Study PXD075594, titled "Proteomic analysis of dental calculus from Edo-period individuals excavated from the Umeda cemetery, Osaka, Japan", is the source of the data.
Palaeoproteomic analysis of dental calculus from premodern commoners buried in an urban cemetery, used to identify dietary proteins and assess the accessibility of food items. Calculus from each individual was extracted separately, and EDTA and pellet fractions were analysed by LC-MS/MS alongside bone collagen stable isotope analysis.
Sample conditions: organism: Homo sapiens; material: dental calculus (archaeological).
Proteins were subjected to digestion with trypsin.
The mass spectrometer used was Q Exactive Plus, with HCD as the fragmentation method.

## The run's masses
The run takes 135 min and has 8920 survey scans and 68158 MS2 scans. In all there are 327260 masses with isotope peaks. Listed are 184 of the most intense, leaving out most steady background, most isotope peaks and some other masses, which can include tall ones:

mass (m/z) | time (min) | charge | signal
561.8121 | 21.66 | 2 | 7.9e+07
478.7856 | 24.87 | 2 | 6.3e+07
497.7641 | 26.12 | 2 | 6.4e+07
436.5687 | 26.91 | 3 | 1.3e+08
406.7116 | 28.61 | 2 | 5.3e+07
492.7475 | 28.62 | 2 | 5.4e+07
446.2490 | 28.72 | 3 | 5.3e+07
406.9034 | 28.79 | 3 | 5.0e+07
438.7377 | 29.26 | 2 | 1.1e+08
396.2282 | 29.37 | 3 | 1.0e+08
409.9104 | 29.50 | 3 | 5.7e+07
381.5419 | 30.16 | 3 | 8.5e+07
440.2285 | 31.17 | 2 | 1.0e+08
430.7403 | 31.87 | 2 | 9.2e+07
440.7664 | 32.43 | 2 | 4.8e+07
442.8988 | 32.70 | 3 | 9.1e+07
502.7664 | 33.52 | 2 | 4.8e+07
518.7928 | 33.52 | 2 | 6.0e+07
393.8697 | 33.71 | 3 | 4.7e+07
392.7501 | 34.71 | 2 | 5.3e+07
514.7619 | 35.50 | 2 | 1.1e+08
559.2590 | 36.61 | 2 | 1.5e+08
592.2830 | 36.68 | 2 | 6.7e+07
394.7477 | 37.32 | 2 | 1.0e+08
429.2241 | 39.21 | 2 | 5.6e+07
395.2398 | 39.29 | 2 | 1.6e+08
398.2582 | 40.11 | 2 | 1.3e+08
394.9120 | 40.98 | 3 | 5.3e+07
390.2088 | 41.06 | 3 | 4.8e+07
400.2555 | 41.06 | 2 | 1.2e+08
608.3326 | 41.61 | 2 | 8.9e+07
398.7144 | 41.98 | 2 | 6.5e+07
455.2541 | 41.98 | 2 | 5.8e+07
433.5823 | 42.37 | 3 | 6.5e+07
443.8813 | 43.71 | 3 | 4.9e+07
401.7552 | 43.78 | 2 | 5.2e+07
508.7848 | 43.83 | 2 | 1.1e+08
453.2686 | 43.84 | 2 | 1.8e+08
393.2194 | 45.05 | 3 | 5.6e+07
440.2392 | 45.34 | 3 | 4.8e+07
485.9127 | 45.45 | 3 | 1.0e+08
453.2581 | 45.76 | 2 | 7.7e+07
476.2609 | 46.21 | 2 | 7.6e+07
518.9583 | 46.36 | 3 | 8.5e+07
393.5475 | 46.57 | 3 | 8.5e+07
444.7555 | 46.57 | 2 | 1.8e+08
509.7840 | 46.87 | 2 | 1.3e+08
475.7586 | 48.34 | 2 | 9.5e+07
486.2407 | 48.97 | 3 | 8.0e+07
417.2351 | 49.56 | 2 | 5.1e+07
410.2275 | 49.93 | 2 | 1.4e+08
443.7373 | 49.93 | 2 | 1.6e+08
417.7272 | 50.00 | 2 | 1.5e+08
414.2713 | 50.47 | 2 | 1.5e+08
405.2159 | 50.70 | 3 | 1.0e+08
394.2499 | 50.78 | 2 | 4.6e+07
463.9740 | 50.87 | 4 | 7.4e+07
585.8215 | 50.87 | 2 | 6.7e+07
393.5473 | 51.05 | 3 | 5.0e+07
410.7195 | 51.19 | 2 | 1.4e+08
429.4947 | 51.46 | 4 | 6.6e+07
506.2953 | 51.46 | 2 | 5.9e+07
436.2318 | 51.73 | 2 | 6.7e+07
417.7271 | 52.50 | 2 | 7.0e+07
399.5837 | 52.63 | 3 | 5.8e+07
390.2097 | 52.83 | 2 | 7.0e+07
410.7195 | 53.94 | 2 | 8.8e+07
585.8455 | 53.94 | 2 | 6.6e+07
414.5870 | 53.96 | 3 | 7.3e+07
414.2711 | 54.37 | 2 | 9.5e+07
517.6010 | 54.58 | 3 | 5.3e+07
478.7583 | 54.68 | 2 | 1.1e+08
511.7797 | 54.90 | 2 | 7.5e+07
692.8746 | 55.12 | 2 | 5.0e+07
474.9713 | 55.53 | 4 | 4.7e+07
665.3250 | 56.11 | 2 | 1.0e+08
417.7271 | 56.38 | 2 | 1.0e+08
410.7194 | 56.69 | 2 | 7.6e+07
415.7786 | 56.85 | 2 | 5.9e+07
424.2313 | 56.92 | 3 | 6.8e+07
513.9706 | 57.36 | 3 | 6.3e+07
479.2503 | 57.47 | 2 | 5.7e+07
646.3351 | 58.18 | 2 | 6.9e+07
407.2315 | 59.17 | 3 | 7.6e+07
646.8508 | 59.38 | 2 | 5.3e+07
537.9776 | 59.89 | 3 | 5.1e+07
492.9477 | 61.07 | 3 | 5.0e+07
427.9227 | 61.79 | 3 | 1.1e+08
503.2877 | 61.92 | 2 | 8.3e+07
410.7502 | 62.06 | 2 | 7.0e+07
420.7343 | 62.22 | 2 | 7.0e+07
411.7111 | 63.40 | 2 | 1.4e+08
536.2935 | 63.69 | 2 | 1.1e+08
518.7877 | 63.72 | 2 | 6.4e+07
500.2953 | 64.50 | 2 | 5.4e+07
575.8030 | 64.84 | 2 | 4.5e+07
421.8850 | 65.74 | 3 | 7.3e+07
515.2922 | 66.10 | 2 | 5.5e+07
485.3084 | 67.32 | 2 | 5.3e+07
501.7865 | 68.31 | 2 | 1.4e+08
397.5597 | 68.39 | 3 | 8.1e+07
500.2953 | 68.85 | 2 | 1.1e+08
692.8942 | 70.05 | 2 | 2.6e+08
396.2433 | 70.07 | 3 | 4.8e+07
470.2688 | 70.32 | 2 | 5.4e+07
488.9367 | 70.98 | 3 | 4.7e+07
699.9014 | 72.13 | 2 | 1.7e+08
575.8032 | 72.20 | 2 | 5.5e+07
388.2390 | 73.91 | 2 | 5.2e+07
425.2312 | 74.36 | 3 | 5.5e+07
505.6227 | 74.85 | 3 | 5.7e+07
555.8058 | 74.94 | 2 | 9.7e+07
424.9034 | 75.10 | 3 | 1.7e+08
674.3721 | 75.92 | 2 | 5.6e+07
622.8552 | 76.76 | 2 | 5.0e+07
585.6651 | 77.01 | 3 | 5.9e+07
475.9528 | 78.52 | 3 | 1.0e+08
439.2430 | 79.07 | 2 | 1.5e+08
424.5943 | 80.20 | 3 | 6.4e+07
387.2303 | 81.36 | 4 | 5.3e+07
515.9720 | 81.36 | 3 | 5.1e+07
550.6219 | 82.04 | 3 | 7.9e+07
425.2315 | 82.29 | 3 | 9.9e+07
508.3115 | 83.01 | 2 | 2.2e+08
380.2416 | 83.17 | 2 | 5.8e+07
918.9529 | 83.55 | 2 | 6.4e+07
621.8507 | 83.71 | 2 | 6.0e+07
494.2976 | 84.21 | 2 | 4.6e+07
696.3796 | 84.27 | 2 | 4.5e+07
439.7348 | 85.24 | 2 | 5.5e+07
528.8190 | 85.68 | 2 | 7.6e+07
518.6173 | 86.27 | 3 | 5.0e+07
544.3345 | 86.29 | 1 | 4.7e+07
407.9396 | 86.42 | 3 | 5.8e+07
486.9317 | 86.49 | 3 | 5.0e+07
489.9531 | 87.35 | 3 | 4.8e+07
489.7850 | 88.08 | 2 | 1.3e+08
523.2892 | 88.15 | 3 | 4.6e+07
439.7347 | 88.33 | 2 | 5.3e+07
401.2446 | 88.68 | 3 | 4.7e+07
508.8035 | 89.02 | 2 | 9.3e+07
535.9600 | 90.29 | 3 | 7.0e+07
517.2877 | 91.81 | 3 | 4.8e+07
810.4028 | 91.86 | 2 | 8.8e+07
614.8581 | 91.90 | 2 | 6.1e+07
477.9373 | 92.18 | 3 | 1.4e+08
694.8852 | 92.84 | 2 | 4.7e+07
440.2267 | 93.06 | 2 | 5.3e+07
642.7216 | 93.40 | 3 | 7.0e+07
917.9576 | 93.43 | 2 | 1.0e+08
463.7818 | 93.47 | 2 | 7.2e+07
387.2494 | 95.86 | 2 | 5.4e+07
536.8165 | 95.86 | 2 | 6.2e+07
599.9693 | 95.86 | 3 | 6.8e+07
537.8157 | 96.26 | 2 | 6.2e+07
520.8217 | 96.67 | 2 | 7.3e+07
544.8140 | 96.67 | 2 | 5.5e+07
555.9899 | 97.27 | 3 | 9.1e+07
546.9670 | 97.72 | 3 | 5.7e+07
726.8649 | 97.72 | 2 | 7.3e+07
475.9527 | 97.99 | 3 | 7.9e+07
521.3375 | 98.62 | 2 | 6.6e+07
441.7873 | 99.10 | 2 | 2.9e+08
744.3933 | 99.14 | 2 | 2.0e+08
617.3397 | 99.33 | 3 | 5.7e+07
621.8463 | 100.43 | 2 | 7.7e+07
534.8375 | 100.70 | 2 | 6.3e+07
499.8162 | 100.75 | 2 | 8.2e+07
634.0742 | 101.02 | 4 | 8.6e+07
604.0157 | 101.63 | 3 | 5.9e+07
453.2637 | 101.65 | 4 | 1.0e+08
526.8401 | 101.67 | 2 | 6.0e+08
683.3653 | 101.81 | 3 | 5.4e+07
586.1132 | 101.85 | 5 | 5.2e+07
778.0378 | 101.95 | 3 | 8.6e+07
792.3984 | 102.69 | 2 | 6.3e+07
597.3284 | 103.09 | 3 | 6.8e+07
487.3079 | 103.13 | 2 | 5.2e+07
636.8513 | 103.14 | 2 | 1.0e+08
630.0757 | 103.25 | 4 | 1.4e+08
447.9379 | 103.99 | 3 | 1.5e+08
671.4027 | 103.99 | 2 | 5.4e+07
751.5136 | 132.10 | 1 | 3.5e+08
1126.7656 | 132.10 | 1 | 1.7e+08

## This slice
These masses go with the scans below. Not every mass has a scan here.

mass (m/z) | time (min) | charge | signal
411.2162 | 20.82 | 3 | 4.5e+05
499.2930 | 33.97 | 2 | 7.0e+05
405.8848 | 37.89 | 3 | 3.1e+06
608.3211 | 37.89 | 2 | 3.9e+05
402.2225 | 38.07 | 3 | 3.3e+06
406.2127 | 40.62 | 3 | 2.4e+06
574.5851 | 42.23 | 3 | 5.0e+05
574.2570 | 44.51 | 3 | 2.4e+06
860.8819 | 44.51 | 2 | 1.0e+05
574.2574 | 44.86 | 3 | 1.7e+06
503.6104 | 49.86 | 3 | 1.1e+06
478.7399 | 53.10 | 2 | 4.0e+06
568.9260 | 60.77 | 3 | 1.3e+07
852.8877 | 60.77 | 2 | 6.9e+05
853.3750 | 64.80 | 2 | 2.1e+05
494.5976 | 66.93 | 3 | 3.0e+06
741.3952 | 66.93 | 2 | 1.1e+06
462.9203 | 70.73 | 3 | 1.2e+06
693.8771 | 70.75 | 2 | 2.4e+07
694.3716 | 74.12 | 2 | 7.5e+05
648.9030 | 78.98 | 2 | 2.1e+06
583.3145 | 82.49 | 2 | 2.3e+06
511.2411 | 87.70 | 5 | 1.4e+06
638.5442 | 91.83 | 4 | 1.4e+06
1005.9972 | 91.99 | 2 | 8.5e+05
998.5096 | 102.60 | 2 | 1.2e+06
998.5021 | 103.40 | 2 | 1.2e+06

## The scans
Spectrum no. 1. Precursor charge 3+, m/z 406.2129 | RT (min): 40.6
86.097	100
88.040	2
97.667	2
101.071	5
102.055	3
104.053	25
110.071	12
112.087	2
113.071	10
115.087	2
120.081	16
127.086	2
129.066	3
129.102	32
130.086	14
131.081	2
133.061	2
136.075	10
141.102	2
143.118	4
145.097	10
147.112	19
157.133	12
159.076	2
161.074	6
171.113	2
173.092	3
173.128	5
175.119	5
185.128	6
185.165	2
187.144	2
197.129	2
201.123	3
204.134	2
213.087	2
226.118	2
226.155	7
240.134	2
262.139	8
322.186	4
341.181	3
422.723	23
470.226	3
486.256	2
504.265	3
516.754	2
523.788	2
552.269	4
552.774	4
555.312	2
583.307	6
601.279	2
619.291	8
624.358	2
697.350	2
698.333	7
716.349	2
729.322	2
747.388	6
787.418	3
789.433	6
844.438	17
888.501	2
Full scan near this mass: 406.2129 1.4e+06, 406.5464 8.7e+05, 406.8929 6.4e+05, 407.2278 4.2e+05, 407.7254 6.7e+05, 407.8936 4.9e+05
Ions assigned: y1 +K 147.112, y2 +D 262.139, y4 +Q(deam)I 504.265, y5 +D 619.291, y6 +K 747.388, y7 +P 844.438, y7²⁺ 422.723, y9²⁺ +GM 516.754, y10²⁺ +A 552.269, b2 +IA 185.128, y1-H2O 129.102, y1-NH3 130.086, y4-H2O 486.256, y5-H2O 601.279, a2 157.133, int AG-CO 101.071, int AG 129.066, int PK 226.155, int PKD 341.181, int PKDQ(deam) 470.226, int PKDQ(deam)I 583.307, int PKDQ(deam)ID 698.333, imm(L/I) 86.097, imm(D) 88.040, imm(M) 104.053, y10²⁺ 13C 552.774
Putative peptide: IAGMPKDQ(deam)IDK, secure

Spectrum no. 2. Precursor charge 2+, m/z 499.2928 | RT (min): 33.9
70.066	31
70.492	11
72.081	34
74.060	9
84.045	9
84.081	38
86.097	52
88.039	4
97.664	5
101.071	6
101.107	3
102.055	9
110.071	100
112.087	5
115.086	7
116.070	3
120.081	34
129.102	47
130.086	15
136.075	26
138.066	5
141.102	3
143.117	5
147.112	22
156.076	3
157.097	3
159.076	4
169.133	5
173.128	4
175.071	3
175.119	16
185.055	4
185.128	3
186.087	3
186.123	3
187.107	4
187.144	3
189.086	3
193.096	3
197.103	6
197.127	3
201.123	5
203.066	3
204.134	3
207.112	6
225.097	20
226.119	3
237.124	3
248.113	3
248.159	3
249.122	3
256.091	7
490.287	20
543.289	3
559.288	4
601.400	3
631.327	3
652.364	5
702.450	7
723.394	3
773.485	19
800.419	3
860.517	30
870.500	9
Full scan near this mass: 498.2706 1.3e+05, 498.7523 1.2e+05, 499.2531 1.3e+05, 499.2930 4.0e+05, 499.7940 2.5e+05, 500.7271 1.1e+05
Ions assigned: y1 +R 175.119, y5 601.400, y6 +T 702.450, y7 +A 773.485, y8 +S 860.517, b2 +HS 225.097, a2 197.103, parent-H2O²⁺ 490.287, int SA 159.076, imm(V) 72.081, imm(T) 74.060, imm(L/I) 86.097, imm(H) 110.071, imm(R-NH3) 112.087
Putative peptide: HSATTILVR, secure

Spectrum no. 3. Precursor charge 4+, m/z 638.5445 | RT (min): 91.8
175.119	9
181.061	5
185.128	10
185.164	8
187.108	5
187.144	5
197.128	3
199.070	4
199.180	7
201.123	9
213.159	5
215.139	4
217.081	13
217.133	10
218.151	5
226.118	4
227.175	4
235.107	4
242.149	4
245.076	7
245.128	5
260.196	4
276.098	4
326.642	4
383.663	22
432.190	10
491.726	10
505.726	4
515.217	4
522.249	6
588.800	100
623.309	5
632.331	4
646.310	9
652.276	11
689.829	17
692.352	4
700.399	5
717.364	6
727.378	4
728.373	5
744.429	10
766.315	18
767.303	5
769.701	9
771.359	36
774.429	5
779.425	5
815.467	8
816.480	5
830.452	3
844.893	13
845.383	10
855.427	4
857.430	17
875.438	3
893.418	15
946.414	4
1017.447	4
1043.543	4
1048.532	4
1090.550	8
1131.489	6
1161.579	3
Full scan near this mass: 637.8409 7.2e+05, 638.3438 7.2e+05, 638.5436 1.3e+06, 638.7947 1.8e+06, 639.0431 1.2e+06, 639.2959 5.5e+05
Ions assigned: y1 +R 175.119, y6 857.430, y8²⁺ +YR 588.800, y9²⁺ +N(deam) 646.310, y10²⁺ +S 689.829, y11²⁺ +Y 771.359, y12²⁺ +F 844.893, y13²⁺ +P 893.418, y18³⁺ 769.701, b2 +DE 245.076, b5 +GGR 515.217, b6 +H 652.276, b6²⁺ 326.642, b7 +N 766.315, b7²⁺ 383.663, b8²⁺ +P 432.190, b9²⁺ +F 505.726, a2 217.081, int PF-CO 217.133, int PQ 226.118, int PF 245.128
Putative peptide: DEGGRHNPFYSN(deam)YRPQFYFR, secure

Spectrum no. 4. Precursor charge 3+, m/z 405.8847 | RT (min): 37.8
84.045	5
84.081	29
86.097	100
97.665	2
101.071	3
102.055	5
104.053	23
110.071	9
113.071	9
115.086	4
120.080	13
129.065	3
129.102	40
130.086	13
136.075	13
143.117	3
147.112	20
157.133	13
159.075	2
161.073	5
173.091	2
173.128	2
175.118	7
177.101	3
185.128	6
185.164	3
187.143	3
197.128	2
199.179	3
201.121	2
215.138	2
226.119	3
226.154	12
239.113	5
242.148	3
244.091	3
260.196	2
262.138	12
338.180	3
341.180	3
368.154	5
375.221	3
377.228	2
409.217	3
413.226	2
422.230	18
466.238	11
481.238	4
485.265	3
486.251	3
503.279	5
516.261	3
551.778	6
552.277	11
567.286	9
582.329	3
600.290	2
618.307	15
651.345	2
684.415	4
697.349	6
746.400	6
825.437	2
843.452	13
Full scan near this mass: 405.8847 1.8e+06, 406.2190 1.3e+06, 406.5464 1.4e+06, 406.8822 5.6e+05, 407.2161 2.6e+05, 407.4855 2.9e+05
Compared with scan 1, this peptide measures about 0.98 Da lighter. The peaks in common include that scan's b2, y1 and y2. Shifted by that mass, divided by the ion's charge: that scan's y4 to 503.279, y5 to 618.307, y6 to 746.400, y7 to 843.452, y7²⁺ to 422.230.
Ions assigned: y1 +K 147.112, y2 +D 262.138, y3 +I 375.221, y4 +Q 503.279, y5 +D 618.307, y6 +K 746.400, y7 +P 843.452, y7²⁺ 422.230, y9²⁺ +GM 516.261, y10²⁺ +A 551.778, b2 +IA 185.128, b3 +G 242.148, y1-H2O 129.102, y1-NH3 130.086, y4-H2O 485.265, y4-NH3 486.251, y5-H2O 600.290, y7-H2O 825.437, y7-H2O²⁺ 413.226, a2 157.133, int AG 129.065, int PK 226.154, int DQ 244.091, int PKD 341.180, int PKDQID 697.349, imm(Q-NH3) 84.045, imm(K-NH3) 84.081, imm(L/I) 86.097, imm(Q) 101.071, imm(M) 104.053
Putative peptide: IAGMPKDQIDK, secure

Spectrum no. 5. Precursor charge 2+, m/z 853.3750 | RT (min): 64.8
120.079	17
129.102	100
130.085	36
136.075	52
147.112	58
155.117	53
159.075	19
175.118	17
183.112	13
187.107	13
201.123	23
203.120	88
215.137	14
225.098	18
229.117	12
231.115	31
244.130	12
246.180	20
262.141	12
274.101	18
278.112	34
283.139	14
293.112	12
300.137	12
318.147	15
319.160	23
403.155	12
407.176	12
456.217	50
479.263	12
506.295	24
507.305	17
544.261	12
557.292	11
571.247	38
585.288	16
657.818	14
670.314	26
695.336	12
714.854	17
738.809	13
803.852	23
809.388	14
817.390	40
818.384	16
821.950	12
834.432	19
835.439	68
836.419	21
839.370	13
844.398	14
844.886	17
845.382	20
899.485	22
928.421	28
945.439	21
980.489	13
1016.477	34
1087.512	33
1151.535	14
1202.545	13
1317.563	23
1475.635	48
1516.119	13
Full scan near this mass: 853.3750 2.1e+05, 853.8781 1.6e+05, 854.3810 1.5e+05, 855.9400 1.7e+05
Ions assigned: y1 +K 147.112, y2 +D 262.141, y3 +G 319.160, y4 +H 456.217, y5 +N(deam) 571.247, y6 +V 670.314, y7 +F 817.390, y8 +Q 945.439, y9 +A 1016.477, y10 +A 1087.512, y10²⁺ 544.261, y11 +D 1202.545, y12 +D 1317.563, y14 +SA 1475.635, y15²⁺ +M 803.852, b2 +VM 231.115, b3 +S 318.147, y1-H2O 129.102, y1-NH3 130.085, y2-H2O 244.130, y8-NH3 928.421, b3-H2O 300.137, a2 203.120, int SA 159.075, int SAD 274.101, imm(F) 120.079
Putative peptide: VMSADDAAQFVN(deam)HGDK, secure

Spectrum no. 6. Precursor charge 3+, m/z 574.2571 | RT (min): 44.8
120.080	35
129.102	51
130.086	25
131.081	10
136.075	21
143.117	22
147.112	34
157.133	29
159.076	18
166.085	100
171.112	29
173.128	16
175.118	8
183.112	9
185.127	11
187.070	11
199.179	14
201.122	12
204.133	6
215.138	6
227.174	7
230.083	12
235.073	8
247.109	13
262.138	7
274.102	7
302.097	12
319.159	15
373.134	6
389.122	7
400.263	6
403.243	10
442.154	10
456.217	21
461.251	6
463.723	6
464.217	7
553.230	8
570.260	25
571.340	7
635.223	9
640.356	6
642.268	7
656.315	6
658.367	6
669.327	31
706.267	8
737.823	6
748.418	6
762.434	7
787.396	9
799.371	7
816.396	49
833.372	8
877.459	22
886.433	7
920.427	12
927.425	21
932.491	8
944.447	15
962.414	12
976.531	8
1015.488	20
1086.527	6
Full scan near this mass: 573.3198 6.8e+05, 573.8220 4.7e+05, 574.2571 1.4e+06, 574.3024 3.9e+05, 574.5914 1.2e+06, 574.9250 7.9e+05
Against scan 5, this peptide measures about 15.01 Da heavier. Recurring here: scan 5's y1, y2, y3 and y4.
Ions assigned: y1 +K 147.112, y2 +D 262.138, y3 +G 319.159, y4 +H 456.217, y5 +N 570.260, y6 +V 669.327, y7 +F 816.396, y8 +Q 944.447, y9 +A 1015.488, y10 +A 1086.527, y14²⁺ 737.823, b2 +VM(ox) 247.109, b7 706.267, y1-H2O 129.102, y1-NH3 130.086, y5-NH3 553.230, y7-NH3 799.371, y8-NH3 927.425, y8-H2O²⁺ 463.723, y8-NH3²⁺ 464.217, b2-CH4SO 183.112, b7-CH4SO 642.268, int SAD 274.102, int ADD 302.097, int ADDA 373.134, imm(F) 120.080
Putative peptide: VM(ox)SADDAAQFVNHGDK, secure

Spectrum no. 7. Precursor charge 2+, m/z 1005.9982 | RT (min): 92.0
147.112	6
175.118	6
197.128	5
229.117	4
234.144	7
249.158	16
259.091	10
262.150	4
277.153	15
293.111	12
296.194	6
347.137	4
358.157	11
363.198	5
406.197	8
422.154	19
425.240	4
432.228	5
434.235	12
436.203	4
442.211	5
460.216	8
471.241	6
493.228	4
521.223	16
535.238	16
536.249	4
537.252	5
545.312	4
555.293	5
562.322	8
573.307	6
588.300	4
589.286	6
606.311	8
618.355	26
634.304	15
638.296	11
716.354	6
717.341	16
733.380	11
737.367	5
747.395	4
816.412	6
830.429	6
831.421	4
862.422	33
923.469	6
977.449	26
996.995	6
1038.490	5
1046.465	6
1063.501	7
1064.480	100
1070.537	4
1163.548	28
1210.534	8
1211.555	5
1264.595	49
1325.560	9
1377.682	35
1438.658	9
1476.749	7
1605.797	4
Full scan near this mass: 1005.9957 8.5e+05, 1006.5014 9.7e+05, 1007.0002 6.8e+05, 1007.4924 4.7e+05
Ions assigned: y1 +R 175.118, y2 +S 262.150, y3 +T 363.198, y4 +A 434.235, y6 +AI 618.355, y7 +D 733.380, y8 +E 862.422, y9 +N(deam) 977.449, y10 +S 1064.480, y11 +V 1163.548, y12 +T 1264.595, y13 +L 1377.682, y14 +V 1476.749, y15 +E 1605.797, b2 +IY 277.153, b3 +E 406.197, b4 +E 535.238, b5 +V 634.304, b6 +L 747.395, y7-NH3 716.354, y10-H2O 1046.465, b7-H2O 830.429, a2 249.158, a5 606.311, parent-H2O²⁺ 996.995, int EV 229.117, int EE 259.091, int YE 293.111, int EEV 358.157, int YEE 422.154, int EEVL 471.241, int YEEV 521.223
Putative peptide: IYEEVLTVSN(deam)EDAIATSR, secure

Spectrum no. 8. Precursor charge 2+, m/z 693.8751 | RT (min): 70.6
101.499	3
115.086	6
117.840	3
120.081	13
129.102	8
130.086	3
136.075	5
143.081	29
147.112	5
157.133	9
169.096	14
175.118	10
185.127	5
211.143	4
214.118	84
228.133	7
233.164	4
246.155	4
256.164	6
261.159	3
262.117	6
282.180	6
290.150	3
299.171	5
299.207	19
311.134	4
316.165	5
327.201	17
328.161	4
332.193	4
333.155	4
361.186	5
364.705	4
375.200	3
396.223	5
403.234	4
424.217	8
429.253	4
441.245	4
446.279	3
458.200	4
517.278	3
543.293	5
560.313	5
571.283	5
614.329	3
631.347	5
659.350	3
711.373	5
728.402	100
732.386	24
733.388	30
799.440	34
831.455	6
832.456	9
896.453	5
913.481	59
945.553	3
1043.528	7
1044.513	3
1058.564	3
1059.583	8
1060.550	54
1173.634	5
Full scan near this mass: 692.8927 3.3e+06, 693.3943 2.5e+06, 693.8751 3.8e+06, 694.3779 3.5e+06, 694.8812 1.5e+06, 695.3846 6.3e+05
Ions assigned: y1 +R 175.118, y2 +A 246.155, y5 +SQV 560.313, y6 +A 631.347, y7 +P 728.402, y7²⁺ 364.705, y8 +A 799.440, y9 +N 913.481, y10 +F 1060.550, y11 +L 1173.634, b2 +AA 143.081, b3 +A 214.118, b4 +L 327.201, b7 +FNA 659.350, y6-NH3 614.329, y7-NH3 711.373, y10-NH3 1043.528, b6-NH3 571.283, b10-H2O 896.453, a2 115.086, a4 299.207, int AL-CO 157.133, int AP 169.096, int AL 185.127, int QV 228.133, int LF-CO 233.164, int AAL 256.164, int LF 261.159, int FN 262.117, int QVA 299.171, int ALF 332.193, int FNA 333.155, int LFN 375.200, int AALF 403.234, imm(F) 120.081
Putative peptide: AAALFNAPASQVAR, secure

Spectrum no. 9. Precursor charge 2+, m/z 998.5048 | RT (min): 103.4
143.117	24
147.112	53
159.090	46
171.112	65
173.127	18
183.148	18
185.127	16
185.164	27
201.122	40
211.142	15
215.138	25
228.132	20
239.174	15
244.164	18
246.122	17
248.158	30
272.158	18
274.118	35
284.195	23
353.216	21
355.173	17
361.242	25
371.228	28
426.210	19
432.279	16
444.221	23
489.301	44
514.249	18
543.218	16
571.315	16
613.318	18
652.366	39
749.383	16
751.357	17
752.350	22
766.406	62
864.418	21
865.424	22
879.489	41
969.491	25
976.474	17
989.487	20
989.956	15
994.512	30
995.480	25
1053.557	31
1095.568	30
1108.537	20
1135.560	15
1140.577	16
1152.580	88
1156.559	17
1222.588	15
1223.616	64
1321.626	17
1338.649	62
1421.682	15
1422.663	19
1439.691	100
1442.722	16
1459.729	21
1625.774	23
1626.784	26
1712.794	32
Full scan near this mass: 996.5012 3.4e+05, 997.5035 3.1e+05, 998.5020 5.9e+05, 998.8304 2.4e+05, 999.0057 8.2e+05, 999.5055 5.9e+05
Ions assigned: y1 +K 147.112, y2 +T 248.158, y3 +L 361.242, y4 +A 432.279, y5 +G 489.301, y6 +Y 652.366, y7 +N 766.406, y8 +I 879.489, y9 +D 994.512, y10 +T 1095.568, y11 +G 1152.580, y12 +A 1223.616, y13 +D 1338.649, y14 +T 1439.691, y15 +W 1625.774, y16 +S 1712.794, b2 +VA 171.112, b3 +I 284.195, b4 +S 371.228, y7-NH3 749.383, y11-NH3 1135.560, y13-NH3 1321.626, y14-H2O 1421.682, y14-NH3 1422.663, b4-H2O 353.216, a2 143.117, parent-H2O²⁺ 989.487, int IS-CO 173.127, int AI 185.127, int IS 201.122, int LT 215.138, int IN 228.132, int SW-CO 246.122, int AIS 272.158, int SW 274.118, imm(W) 159.090, y15 13C 1626.784
Putative peptide: VAISWTDAGTDINYGALTK, secure

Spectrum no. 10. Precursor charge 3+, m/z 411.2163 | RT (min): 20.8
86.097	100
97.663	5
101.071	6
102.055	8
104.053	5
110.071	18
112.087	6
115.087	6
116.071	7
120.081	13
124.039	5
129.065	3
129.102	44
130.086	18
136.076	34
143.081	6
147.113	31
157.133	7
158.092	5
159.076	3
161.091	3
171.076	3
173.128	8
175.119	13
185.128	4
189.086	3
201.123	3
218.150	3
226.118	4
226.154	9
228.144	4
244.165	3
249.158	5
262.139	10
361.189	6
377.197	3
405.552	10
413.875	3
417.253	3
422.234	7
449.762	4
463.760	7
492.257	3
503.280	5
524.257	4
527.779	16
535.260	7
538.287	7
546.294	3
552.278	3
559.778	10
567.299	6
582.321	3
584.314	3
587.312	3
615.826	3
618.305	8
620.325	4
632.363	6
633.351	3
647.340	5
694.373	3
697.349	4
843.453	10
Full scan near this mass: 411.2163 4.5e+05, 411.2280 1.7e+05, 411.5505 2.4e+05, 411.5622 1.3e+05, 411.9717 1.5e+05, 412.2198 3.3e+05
Relative to scan 4, the neutral mass is about 15.99 Da heavier. Recurring here: scan 4's b2, y1, y2, y4, y5, y7 and y7²⁺. Moved by the same mass, divided by the ion's charge: that scan's y9²⁺ to 524.257, y10²⁺ to 559.778.
Ions assigned: y1 +K 147.113, y2 +D 262.139, y4 +QI 503.280, y5 +D 618.305, y7 +PK 843.453, y7²⁺ 422.234, y9²⁺ +GM(ox) 524.257, y10²⁺ +A 559.778, b2 +IA 185.128, y1-H2O 129.102, y1-NH3 130.086, y9-CH4SO²⁺ 492.257, y10-CH4SO²⁺ 527.779, a2 157.133, int PKDQI 582.321, int PKDQID 697.349, imm(L/I) 86.097, imm(Q) 101.071, imm(M) 104.053
Putative peptide: IAGM(ox)PKDQIDK, secure

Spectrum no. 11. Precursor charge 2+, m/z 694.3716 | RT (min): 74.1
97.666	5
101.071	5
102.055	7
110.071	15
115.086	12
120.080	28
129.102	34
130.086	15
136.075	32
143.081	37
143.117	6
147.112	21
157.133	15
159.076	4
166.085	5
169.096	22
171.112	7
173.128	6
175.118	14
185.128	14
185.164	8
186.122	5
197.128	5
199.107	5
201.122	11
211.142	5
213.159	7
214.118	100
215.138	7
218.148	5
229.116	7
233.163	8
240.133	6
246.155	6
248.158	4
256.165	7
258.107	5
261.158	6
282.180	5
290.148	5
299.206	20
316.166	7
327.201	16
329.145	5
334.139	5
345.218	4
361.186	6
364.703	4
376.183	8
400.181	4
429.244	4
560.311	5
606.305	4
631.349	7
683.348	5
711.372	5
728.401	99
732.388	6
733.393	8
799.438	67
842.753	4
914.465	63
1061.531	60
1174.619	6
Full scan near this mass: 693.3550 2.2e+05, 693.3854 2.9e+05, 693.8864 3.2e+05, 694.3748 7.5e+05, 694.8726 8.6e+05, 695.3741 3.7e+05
Relative to scan 8, the neutral mass is about 0.99 Da heavier. The peaks in common include scan 8's b4, y1, y2, y5, y6, y7, y7²⁺ and y8. Shifted by that mass: that scan's y9 to 914.465, y10 to 1061.531, y11 to 1174.619.
Ions assigned: y1 +R 175.118, y2 +A 246.155, y5 +SQV 560.311, y6 +A 631.349, y7 +P 728.401, y7²⁺ 364.703, y8 +A 799.438, y9 +N(deam) 914.465, y10 +F 1061.531, y11 +L 1174.619, b2 +AA 143.081, b3 +A 214.118, b4 +L 327.201, y7-NH3 711.372, a2 115.086, a3 186.122, a4 299.206, int VA-CO 143.117, int AL-CO 157.133, int AS 159.076, int AP 169.096, int VA 171.112, int AL 185.128, int LF-CO 233.163, int APA 240.133, int AAL 256.165, int LF 261.158, int FN(deam)A 334.139, int LFN(deam) 376.183, imm(Q) 101.071, imm(F) 120.080
Putative peptide: AAALFN(deam)APASQVAR, secure

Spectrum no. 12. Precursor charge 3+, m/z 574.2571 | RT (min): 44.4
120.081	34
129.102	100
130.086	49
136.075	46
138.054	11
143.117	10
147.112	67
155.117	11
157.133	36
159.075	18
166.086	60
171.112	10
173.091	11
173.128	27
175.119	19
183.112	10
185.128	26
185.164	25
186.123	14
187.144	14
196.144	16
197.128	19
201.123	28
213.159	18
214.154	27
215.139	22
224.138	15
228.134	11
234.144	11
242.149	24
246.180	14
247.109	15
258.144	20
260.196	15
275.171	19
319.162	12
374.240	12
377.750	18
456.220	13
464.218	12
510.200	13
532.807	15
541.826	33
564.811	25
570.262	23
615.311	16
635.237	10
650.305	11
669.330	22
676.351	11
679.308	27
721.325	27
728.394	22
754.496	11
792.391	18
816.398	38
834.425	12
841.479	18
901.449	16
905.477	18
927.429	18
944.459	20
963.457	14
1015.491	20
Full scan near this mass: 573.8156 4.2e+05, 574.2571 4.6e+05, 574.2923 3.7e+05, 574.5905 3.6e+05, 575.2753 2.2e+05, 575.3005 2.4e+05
Same precursor as scan 6 and at about the same time. Shared peaks include that scan's y1, y3, y4, y5, y6, y7, y8 and y9.
Ions assigned: y1 +K 147.112, y3 +GD 319.162, y4 +H 456.220, y5 +N 570.262, y6 +V 669.330, y7 +F 816.398, y8 +Q 944.459, y9 +A 1015.491, b2 +VM(ox) 247.109, b6 635.237, y1-H2O 129.102, y1-NH3 130.086, y8-NH3 927.429, y8-NH3²⁺ 464.218, b2-CH4SO 183.112, imm(F) 120.081
Putative peptide: VM(ox)SADDAAQFVNHGDK, secure

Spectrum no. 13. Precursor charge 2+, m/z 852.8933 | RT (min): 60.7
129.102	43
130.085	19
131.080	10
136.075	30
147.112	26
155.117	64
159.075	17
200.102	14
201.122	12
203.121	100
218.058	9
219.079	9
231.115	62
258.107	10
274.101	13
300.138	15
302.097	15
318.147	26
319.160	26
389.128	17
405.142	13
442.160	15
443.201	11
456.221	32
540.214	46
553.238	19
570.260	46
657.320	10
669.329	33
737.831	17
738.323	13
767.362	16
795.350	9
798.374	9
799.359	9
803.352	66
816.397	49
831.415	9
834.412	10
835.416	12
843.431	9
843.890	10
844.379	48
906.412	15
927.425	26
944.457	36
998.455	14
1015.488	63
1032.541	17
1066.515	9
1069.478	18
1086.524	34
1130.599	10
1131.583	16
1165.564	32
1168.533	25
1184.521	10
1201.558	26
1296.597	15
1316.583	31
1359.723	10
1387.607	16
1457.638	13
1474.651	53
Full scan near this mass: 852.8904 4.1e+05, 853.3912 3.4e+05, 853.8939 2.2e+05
Relative to scan 5, this peptide measures about 0.96 Da lighter. Shared peaks include scan 5's b2, b3, y1, y3 and y4. Shifted by that mass: scan 5's y8 to 944.457, y10 to 1086.524, y11 to 1201.558, y12 to 1316.583, y14 to 1474.651.
Ions assigned: y1 +K 147.112, y3 +GD 319.160, y4 +H 456.221, y5 +N 570.260, y6 +V 669.329, y7 +F 816.397, y8 +Q 944.457, y9 +A 1015.488, y10 +A 1086.524, y11 +D 1201.558, y12 +D 1316.583, y13 +A 1387.607, y14 +S 1474.651, y14²⁺ 737.831, y15²⁺ +M 803.352, b2 +VM 231.115, b3 +S 318.147, y1-H2O 129.102, y1-NH3 130.085, y5-NH3 553.238, y7-H2O 798.374, y7-NH3 799.359, y8-NH3 927.425, y9-NH3 998.455, y11-NH3 1184.521, y14-NH3 1457.638, b3-H2O 300.138, a2 203.121, parent-H2O²⁺ 843.890, parent-NH3²⁺ 844.379, int SA-CO 131.080, int SA 159.075, int AQ 200.102, int MS 219.079, int DAA 258.107, int SAD 274.101, int ADD 302.097, int SADD 389.128, int MSAD 405.142
Putative peptide: VMSADDAAQFVNHGDK, probable

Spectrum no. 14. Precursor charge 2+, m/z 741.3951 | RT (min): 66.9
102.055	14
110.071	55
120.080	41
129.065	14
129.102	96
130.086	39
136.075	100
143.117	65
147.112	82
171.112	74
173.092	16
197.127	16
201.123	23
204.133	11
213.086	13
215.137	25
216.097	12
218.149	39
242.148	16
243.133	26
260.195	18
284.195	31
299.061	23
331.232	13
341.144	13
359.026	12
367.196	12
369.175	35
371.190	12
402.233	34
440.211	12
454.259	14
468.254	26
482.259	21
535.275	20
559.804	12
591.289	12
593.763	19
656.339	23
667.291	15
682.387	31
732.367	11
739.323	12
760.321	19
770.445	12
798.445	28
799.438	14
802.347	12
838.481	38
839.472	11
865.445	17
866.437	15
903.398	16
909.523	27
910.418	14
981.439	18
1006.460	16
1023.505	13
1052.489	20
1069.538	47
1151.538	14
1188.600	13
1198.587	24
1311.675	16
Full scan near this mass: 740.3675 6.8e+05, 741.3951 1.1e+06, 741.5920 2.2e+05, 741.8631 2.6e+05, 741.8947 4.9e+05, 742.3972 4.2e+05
Ions assigned: y1 +K 147.112, y2 +A 218.149, y3 +L 331.232, y6 +HDV 682.387, y8 +GV 838.481, y9 +A 909.523, y10 +C(cam) 1069.538, y10²⁺ 535.275, y11 +E 1198.587, y12 +L 1311.675, y12²⁺ 656.339, b2 +AV 171.112, b3 +L 284.195, b10 1052.489, b11 +V 1151.538, y1-H2O 129.102, y1-NH3 130.086, y2-NH3 201.123, y11-NH3²⁺ 591.289, a2 143.117, int AG 129.065, int LE-CO 215.137, int LE 243.133, imm(E) 102.055, imm(H) 110.071
Putative peptide: AVLEC(cam)AGVHDVLAK, secure

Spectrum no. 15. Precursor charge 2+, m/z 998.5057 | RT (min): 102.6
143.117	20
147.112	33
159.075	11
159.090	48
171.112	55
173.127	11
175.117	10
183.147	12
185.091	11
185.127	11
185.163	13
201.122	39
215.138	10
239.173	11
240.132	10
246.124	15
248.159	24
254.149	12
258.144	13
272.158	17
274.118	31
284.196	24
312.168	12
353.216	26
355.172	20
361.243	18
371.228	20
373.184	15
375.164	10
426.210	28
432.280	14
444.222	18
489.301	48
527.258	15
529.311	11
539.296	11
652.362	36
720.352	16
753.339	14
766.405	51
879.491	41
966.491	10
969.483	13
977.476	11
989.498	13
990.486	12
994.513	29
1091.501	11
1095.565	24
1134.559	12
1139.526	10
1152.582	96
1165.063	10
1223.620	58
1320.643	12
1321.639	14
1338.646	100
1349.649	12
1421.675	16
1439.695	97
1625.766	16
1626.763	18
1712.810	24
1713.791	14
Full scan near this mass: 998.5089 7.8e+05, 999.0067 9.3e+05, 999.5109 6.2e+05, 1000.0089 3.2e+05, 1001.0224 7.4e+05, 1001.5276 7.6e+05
Same precursor as scan 9. Shared peaks include that scan's y9, y10, y11, y12, y13, y14, y15 and y16.
Ions assigned: y1 +K 147.112, y2 +T 248.159, y3 +L 361.243, y4 +A 432.280, y5 +G 489.301, y6 +Y 652.362, y7 +N 766.405, y8 +I 879.491, y9 +D 994.513, y10 +T 1095.565, y11 +G 1152.582, y12 +A 1223.620, y13 +D 1338.646, y14 +T 1439.695, y14²⁺ 720.352, y15 +W 1625.766, y16 +S 1712.810, b2 +VA 171.112, b3 +I 284.196, b4 +S 371.228, y13-H2O 1320.643, y14-H2O 1421.675, b4-H2O 353.216, b5-H2O 539.296, a2 143.117, parent-H2O²⁺ 989.498, int GT 159.075, int IS-CO 173.127, int AI 185.127, int IS 201.122, int LT 215.138, int SW-CO 246.124, int AIS-H2O 254.149, int AIS 272.158, int SW 274.118, int SWT 375.164, imm(W) 159.090, y13-H2O 13C 1321.639, y15 13C 1626.763
Putative peptide: VAISWTDAGTDINYGALTK, secure

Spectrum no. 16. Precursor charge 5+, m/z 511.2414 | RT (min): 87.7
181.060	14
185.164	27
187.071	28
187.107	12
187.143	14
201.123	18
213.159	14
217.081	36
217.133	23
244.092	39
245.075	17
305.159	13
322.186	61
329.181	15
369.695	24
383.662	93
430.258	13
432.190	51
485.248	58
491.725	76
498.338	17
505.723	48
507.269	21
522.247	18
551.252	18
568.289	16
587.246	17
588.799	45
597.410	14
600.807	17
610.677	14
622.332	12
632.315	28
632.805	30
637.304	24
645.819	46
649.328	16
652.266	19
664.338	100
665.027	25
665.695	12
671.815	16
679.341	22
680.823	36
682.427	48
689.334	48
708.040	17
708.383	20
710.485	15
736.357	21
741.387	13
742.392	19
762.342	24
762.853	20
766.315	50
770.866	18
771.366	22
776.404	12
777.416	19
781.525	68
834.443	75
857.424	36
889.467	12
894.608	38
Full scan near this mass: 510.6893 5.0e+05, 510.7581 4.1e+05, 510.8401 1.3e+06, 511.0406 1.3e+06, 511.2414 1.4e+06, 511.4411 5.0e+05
Ions assigned: y2 +FR 322.186, y3 +Y 485.248, y4 +F 632.315, y6 +PQ 857.424, y7²⁺ +R 507.269, y8²⁺ +Y 588.799, y9²⁺ +N 645.819, y10²⁺ +S 689.334, y11²⁺ +Y 770.866, b2 +DE 245.075, b7 766.315, b7²⁺ 383.662, b8²⁺ +P 432.190, b9²⁺ +F 505.723, y2-NH3 305.159, y9-NH3²⁺ 637.304, y10-NH3²⁺ 680.823, a2 217.081, int EGG 244.092, y11²⁺ 13C 771.366
Putative peptide: DEGGRHNPFYSNYRPQFYFR isolated at M+2, secure

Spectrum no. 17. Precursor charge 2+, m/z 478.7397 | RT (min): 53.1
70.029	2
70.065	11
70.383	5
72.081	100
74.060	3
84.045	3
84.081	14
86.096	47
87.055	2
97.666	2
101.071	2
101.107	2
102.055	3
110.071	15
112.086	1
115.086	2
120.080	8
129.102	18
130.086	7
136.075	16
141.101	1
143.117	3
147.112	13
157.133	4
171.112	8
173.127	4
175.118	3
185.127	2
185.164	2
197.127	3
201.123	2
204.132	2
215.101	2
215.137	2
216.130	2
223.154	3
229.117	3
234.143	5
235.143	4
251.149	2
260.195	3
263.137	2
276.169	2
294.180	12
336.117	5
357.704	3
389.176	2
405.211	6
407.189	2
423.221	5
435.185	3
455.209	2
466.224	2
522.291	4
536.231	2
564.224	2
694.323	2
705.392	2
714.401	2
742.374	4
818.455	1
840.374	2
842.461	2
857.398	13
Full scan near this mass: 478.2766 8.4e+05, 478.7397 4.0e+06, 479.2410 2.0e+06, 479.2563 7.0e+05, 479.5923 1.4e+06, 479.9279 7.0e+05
Ions assigned: y1 +K 147.112, y2 +F 294.180, y3 +E 423.221, y4 +V 522.291, y6 +GY 742.374, y7 +D 857.398, b2 +VD 215.101, b4 +GY 435.185, y1-H2O 129.102, y1-NH3 130.086, y2-H2O 276.169, y3-H2O 405.211, y7-NH3 840.374, a4 407.189, int VE-CO 201.123, int VE 229.117, int YV-CO 235.143, int YV 263.137, int DGY 336.117, imm(V) 72.081, imm(E-H2O) 84.045, imm(K-NH3) 84.081, imm(K) 101.107, imm(E) 102.055, imm(F) 120.080, imm(Y) 136.075
Putative peptide: VDGYVEFK, probable

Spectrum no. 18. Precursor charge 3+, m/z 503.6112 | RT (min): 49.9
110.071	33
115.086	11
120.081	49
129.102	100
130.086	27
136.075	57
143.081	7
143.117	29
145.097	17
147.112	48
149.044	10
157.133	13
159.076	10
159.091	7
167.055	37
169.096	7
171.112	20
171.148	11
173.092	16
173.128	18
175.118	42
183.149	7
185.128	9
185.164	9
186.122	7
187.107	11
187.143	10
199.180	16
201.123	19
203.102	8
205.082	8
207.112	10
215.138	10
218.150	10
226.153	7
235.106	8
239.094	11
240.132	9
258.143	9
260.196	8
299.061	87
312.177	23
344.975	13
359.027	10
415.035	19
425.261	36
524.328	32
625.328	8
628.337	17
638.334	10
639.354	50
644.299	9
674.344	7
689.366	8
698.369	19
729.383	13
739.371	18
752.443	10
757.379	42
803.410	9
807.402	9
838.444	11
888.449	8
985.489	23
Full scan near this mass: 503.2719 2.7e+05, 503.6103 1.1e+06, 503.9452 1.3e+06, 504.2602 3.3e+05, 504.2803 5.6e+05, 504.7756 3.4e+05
Ions assigned: y1 +R 175.118, y2 +H 312.177, y3 +L 425.261, y4 +V 524.328, y5 +D 639.354, y6 +L 752.443, y11²⁺ 698.369, b2 +LT 215.138, b3²⁺ +R 186.122, b5 +EQ 628.337, b6 +Q(deam) 757.379, b8 +LD 985.489, y11-H2O²⁺ 689.366, b6-H2O 739.371, a2 187.143, a6 729.383, imm(H) 110.071
Putative peptide: LTREQQ(deam)LDVLHR, probable

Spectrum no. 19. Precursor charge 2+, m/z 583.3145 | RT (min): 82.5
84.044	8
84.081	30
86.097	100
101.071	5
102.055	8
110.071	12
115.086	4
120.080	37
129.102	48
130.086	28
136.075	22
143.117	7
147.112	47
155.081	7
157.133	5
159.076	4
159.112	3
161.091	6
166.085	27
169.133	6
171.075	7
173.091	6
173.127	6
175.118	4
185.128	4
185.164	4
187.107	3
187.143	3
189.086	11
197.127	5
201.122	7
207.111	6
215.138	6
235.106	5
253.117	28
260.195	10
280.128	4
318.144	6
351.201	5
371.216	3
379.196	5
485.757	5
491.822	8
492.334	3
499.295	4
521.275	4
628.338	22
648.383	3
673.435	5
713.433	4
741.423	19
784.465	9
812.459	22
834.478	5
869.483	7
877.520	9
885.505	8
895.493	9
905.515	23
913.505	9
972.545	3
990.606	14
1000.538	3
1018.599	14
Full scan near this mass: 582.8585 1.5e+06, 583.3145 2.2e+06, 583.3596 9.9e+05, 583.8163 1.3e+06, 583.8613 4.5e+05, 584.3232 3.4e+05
Ions assigned: y1 +F 166.085, y2 +S 253.117, b5 499.295, b6 +E 628.338, b7 +L 741.423, b7²⁺ 371.216, b8 +A 812.459, b9 +T 913.505, b10 +S 1000.538, y2-H2O 235.106, b9-H2O 895.493, a8 784.465, a10 972.545, imm(E-H2O) 84.044, imm(L/I) 86.097, imm(E) 102.055, imm(F) 120.080
Putative peptide: SGRVVELATSF, secure

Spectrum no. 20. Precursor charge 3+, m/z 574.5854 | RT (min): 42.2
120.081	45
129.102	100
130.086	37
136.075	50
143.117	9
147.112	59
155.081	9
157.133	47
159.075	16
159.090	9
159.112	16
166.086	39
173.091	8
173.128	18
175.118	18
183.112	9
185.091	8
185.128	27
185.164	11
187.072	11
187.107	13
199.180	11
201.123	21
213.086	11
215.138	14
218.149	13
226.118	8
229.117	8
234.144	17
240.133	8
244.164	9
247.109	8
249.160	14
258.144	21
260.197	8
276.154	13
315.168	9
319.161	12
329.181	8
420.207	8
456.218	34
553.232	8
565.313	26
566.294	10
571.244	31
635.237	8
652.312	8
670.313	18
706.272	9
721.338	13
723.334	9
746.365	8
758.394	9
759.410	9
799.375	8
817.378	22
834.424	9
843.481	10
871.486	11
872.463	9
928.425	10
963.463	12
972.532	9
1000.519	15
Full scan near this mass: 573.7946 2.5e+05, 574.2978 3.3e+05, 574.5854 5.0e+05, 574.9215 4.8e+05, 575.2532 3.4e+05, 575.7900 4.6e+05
Against scan 6, this peptide measures about 0.98 Da heavier. The peaks in common include scan 6's b2, b7, y1, y3 and y4. Moved by the same mass: that scan's y5 to 571.244, y6 to 670.313, y7 to 817.378.
Ions assigned: y1 +K 147.112, y3 +GD 319.161, y4 +H 456.218, y5 +N(deam) 571.244, y6 +V 670.313, y7 +F 817.378, b2 +VM(ox) 247.109, b6 635.237, b7 +A 706.272, y1-H2O 129.102, y1-NH3 130.086, y5-H2O 553.232, y6-H2O 652.312, y7-H2O 799.375, y8-NH3 928.425, b2-CH4SO 183.112, imm(F) 120.081
Putative peptide: VM(ox)SADDAAQFVN(deam)HGDK, secure

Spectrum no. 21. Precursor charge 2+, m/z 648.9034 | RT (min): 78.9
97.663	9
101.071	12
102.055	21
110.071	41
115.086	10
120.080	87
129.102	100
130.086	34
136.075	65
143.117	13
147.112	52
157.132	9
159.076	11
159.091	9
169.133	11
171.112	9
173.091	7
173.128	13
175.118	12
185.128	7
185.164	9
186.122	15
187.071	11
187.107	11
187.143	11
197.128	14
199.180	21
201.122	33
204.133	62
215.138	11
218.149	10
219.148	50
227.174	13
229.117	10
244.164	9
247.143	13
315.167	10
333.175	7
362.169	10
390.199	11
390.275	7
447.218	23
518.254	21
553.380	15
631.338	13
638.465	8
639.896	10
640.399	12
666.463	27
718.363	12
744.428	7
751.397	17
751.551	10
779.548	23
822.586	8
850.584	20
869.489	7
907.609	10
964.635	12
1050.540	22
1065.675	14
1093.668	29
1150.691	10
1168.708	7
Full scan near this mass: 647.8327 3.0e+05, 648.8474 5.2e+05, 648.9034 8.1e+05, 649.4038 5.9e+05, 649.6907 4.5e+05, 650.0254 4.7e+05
Ions assigned: y1 +K 147.112, y2 +G 204.133, y3 +E 333.175, y4 +G 390.199, y5 +G 447.218, y6 +A 518.254, y7 +L 631.338, y8 +I 744.428, b5 553.380, b6 +I 666.463, b7 +L 779.548, b7²⁺ 390.275, b8 +A 850.584, b9 +G 907.609, b10 +G 964.635, b11 +E 1093.668, b12 +G 1150.691, y1-H2O 129.102, y1-NH3 130.086, y2-H2O 186.122, y2-NH3 187.107, y3-H2O 315.167, a6 638.465, a7 751.551, a8 822.586, a11 1065.675, parent-H2O²⁺ 639.896, imm(E) 102.055, parent-H2O²⁺ 13C 640.399
Putative peptide: RVLAIILAGGEGK, secure

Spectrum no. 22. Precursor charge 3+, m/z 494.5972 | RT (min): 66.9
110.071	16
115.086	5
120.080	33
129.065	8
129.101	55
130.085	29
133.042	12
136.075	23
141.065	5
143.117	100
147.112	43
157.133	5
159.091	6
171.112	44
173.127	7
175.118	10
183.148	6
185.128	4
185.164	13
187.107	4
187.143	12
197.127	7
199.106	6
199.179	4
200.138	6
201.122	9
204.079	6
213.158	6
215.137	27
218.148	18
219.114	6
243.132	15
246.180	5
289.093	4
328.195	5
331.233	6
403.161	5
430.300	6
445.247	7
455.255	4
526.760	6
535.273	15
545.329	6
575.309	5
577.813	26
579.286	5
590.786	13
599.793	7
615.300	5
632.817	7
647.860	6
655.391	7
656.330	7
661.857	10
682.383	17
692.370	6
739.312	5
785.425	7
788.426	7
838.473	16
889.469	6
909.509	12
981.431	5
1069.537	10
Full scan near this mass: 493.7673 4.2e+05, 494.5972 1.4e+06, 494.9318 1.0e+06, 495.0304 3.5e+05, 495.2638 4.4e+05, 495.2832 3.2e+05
Same neutral mass as scan 14, in a different charge state and at about the same time. Recurring here: that scan's y2, y3, y6, y8, y9, y10, y10²⁺ and y12²⁺.
Ions assigned: y1 +K 147.112, y2 +A 218.148, y3 +L 331.233, y4 +V 430.300, y5 +D 545.329, y6 +H 682.383, y8 +GV 838.473, y9 +A 909.509, y9²⁺ 455.255, y10 +C(cam) 1069.537, y10²⁺ 535.273, y11²⁺ +E 599.793, y12²⁺ +L 656.330, b2 +AV 171.112, b12²⁺ 632.817, y1-H2O 129.101, y1-NH3 130.085, y2-H2O 200.138, y2-NH3 201.122, y10-NH3²⁺ 526.760, y11-H2O²⁺ 590.786, a2 143.117, int AG 129.065, int LA-CO 157.133, int LA 185.128, int VL-CO 185.164, int VL 213.158, int LE-CO 215.137, int LE 243.132, int C(cam)AG 289.093, int LEC(cam) 403.161, imm(H) 110.071, imm(C(cam)) 133.042
Putative peptide: AVLEC(cam)AGVHDVLAK, secure

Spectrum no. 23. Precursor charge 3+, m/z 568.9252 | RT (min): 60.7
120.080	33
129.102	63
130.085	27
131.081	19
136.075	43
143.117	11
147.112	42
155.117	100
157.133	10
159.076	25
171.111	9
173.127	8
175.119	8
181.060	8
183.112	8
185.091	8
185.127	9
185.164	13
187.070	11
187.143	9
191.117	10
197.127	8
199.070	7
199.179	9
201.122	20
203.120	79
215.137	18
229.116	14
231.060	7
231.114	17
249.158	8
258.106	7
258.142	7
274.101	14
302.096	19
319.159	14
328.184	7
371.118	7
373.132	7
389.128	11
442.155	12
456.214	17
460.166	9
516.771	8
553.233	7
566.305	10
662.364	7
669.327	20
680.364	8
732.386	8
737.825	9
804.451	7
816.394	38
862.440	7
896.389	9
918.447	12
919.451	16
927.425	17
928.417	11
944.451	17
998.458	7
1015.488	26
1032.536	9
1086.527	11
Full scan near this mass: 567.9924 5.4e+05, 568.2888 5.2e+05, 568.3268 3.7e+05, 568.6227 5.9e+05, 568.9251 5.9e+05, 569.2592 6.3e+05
Same neutral mass as scan 13, in a different charge state and at about the same time. Shared peaks include scan 13's y3, y4, y6, y7, y8, y9, y10 and y14²⁺.
Ions assigned: y1 +K 147.112, y3 +GD 319.159, y4 +H 456.214, y6 +VN 669.327, y7 +F 816.394, y8 +Q 944.451, y9 +A 1015.488, y10 +A 1086.527, y14²⁺ 737.825, b2 +VM 231.114, y1-H2O 129.102, y1-NH3 130.085, y5-NH3 553.233, y8-NH3 927.425, y9-NH3 998.458, a2 203.120, int DAA 258.106, int SAD 274.101, int ADD 302.096, int ADDA 373.132, int SADD 389.128, imm(F) 120.080
Putative peptide: VMSADDAAQFVNHGDK, secure

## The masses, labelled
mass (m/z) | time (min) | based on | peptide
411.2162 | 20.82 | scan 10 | IAGM(ox)PKDQIDK
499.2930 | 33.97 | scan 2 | HSATTILVR
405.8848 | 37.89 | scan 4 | IAGMPKDQIDK
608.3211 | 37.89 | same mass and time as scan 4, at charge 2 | IAGMPKDQIDK
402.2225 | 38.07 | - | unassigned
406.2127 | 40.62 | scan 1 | IAGMPKDQ(deam)IDK
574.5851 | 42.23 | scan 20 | VM(ox)SADDAAQFVN(deam)HGDK
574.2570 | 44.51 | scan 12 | VM(ox)SADDAAQFVNHGDK
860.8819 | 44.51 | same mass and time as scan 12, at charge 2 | VM(ox)SADDAAQFVNHGDK
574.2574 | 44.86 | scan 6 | VM(ox)SADDAAQFVNHGDK
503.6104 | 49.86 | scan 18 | LTREQQ(deam)LDVLHR
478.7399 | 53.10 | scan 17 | VDGYVEFK
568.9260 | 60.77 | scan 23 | VMSADDAAQFVNHGDK
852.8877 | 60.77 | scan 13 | VMSADDAAQFVNHGDK
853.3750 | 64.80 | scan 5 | VMSADDAAQFVN(deam)HGDK
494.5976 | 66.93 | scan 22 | AVLEC(cam)AGVHDVLAK
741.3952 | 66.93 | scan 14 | AVLEC(cam)AGVHDVLAK
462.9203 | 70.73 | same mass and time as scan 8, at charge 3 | AAALFNAPASQVAR
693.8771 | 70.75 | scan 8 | AAALFNAPASQVAR
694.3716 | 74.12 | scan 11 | AAALFN(deam)APASQVAR
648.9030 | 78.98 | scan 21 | RVLAIILAGGEGK
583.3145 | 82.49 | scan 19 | SGRVVELATSF
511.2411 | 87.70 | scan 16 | DEGGRHNPFYSNYRPQFYFR isolated at M+2
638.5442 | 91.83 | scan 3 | DEGGRHNPFYSN(deam)YRPQFYFR
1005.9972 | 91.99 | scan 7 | IYEEVLTVSN(deam)EDAIATSR
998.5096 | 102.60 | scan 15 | VAISWTDAGTDINYGALTK
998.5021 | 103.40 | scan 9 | VAISWTDAGTDINYGALTK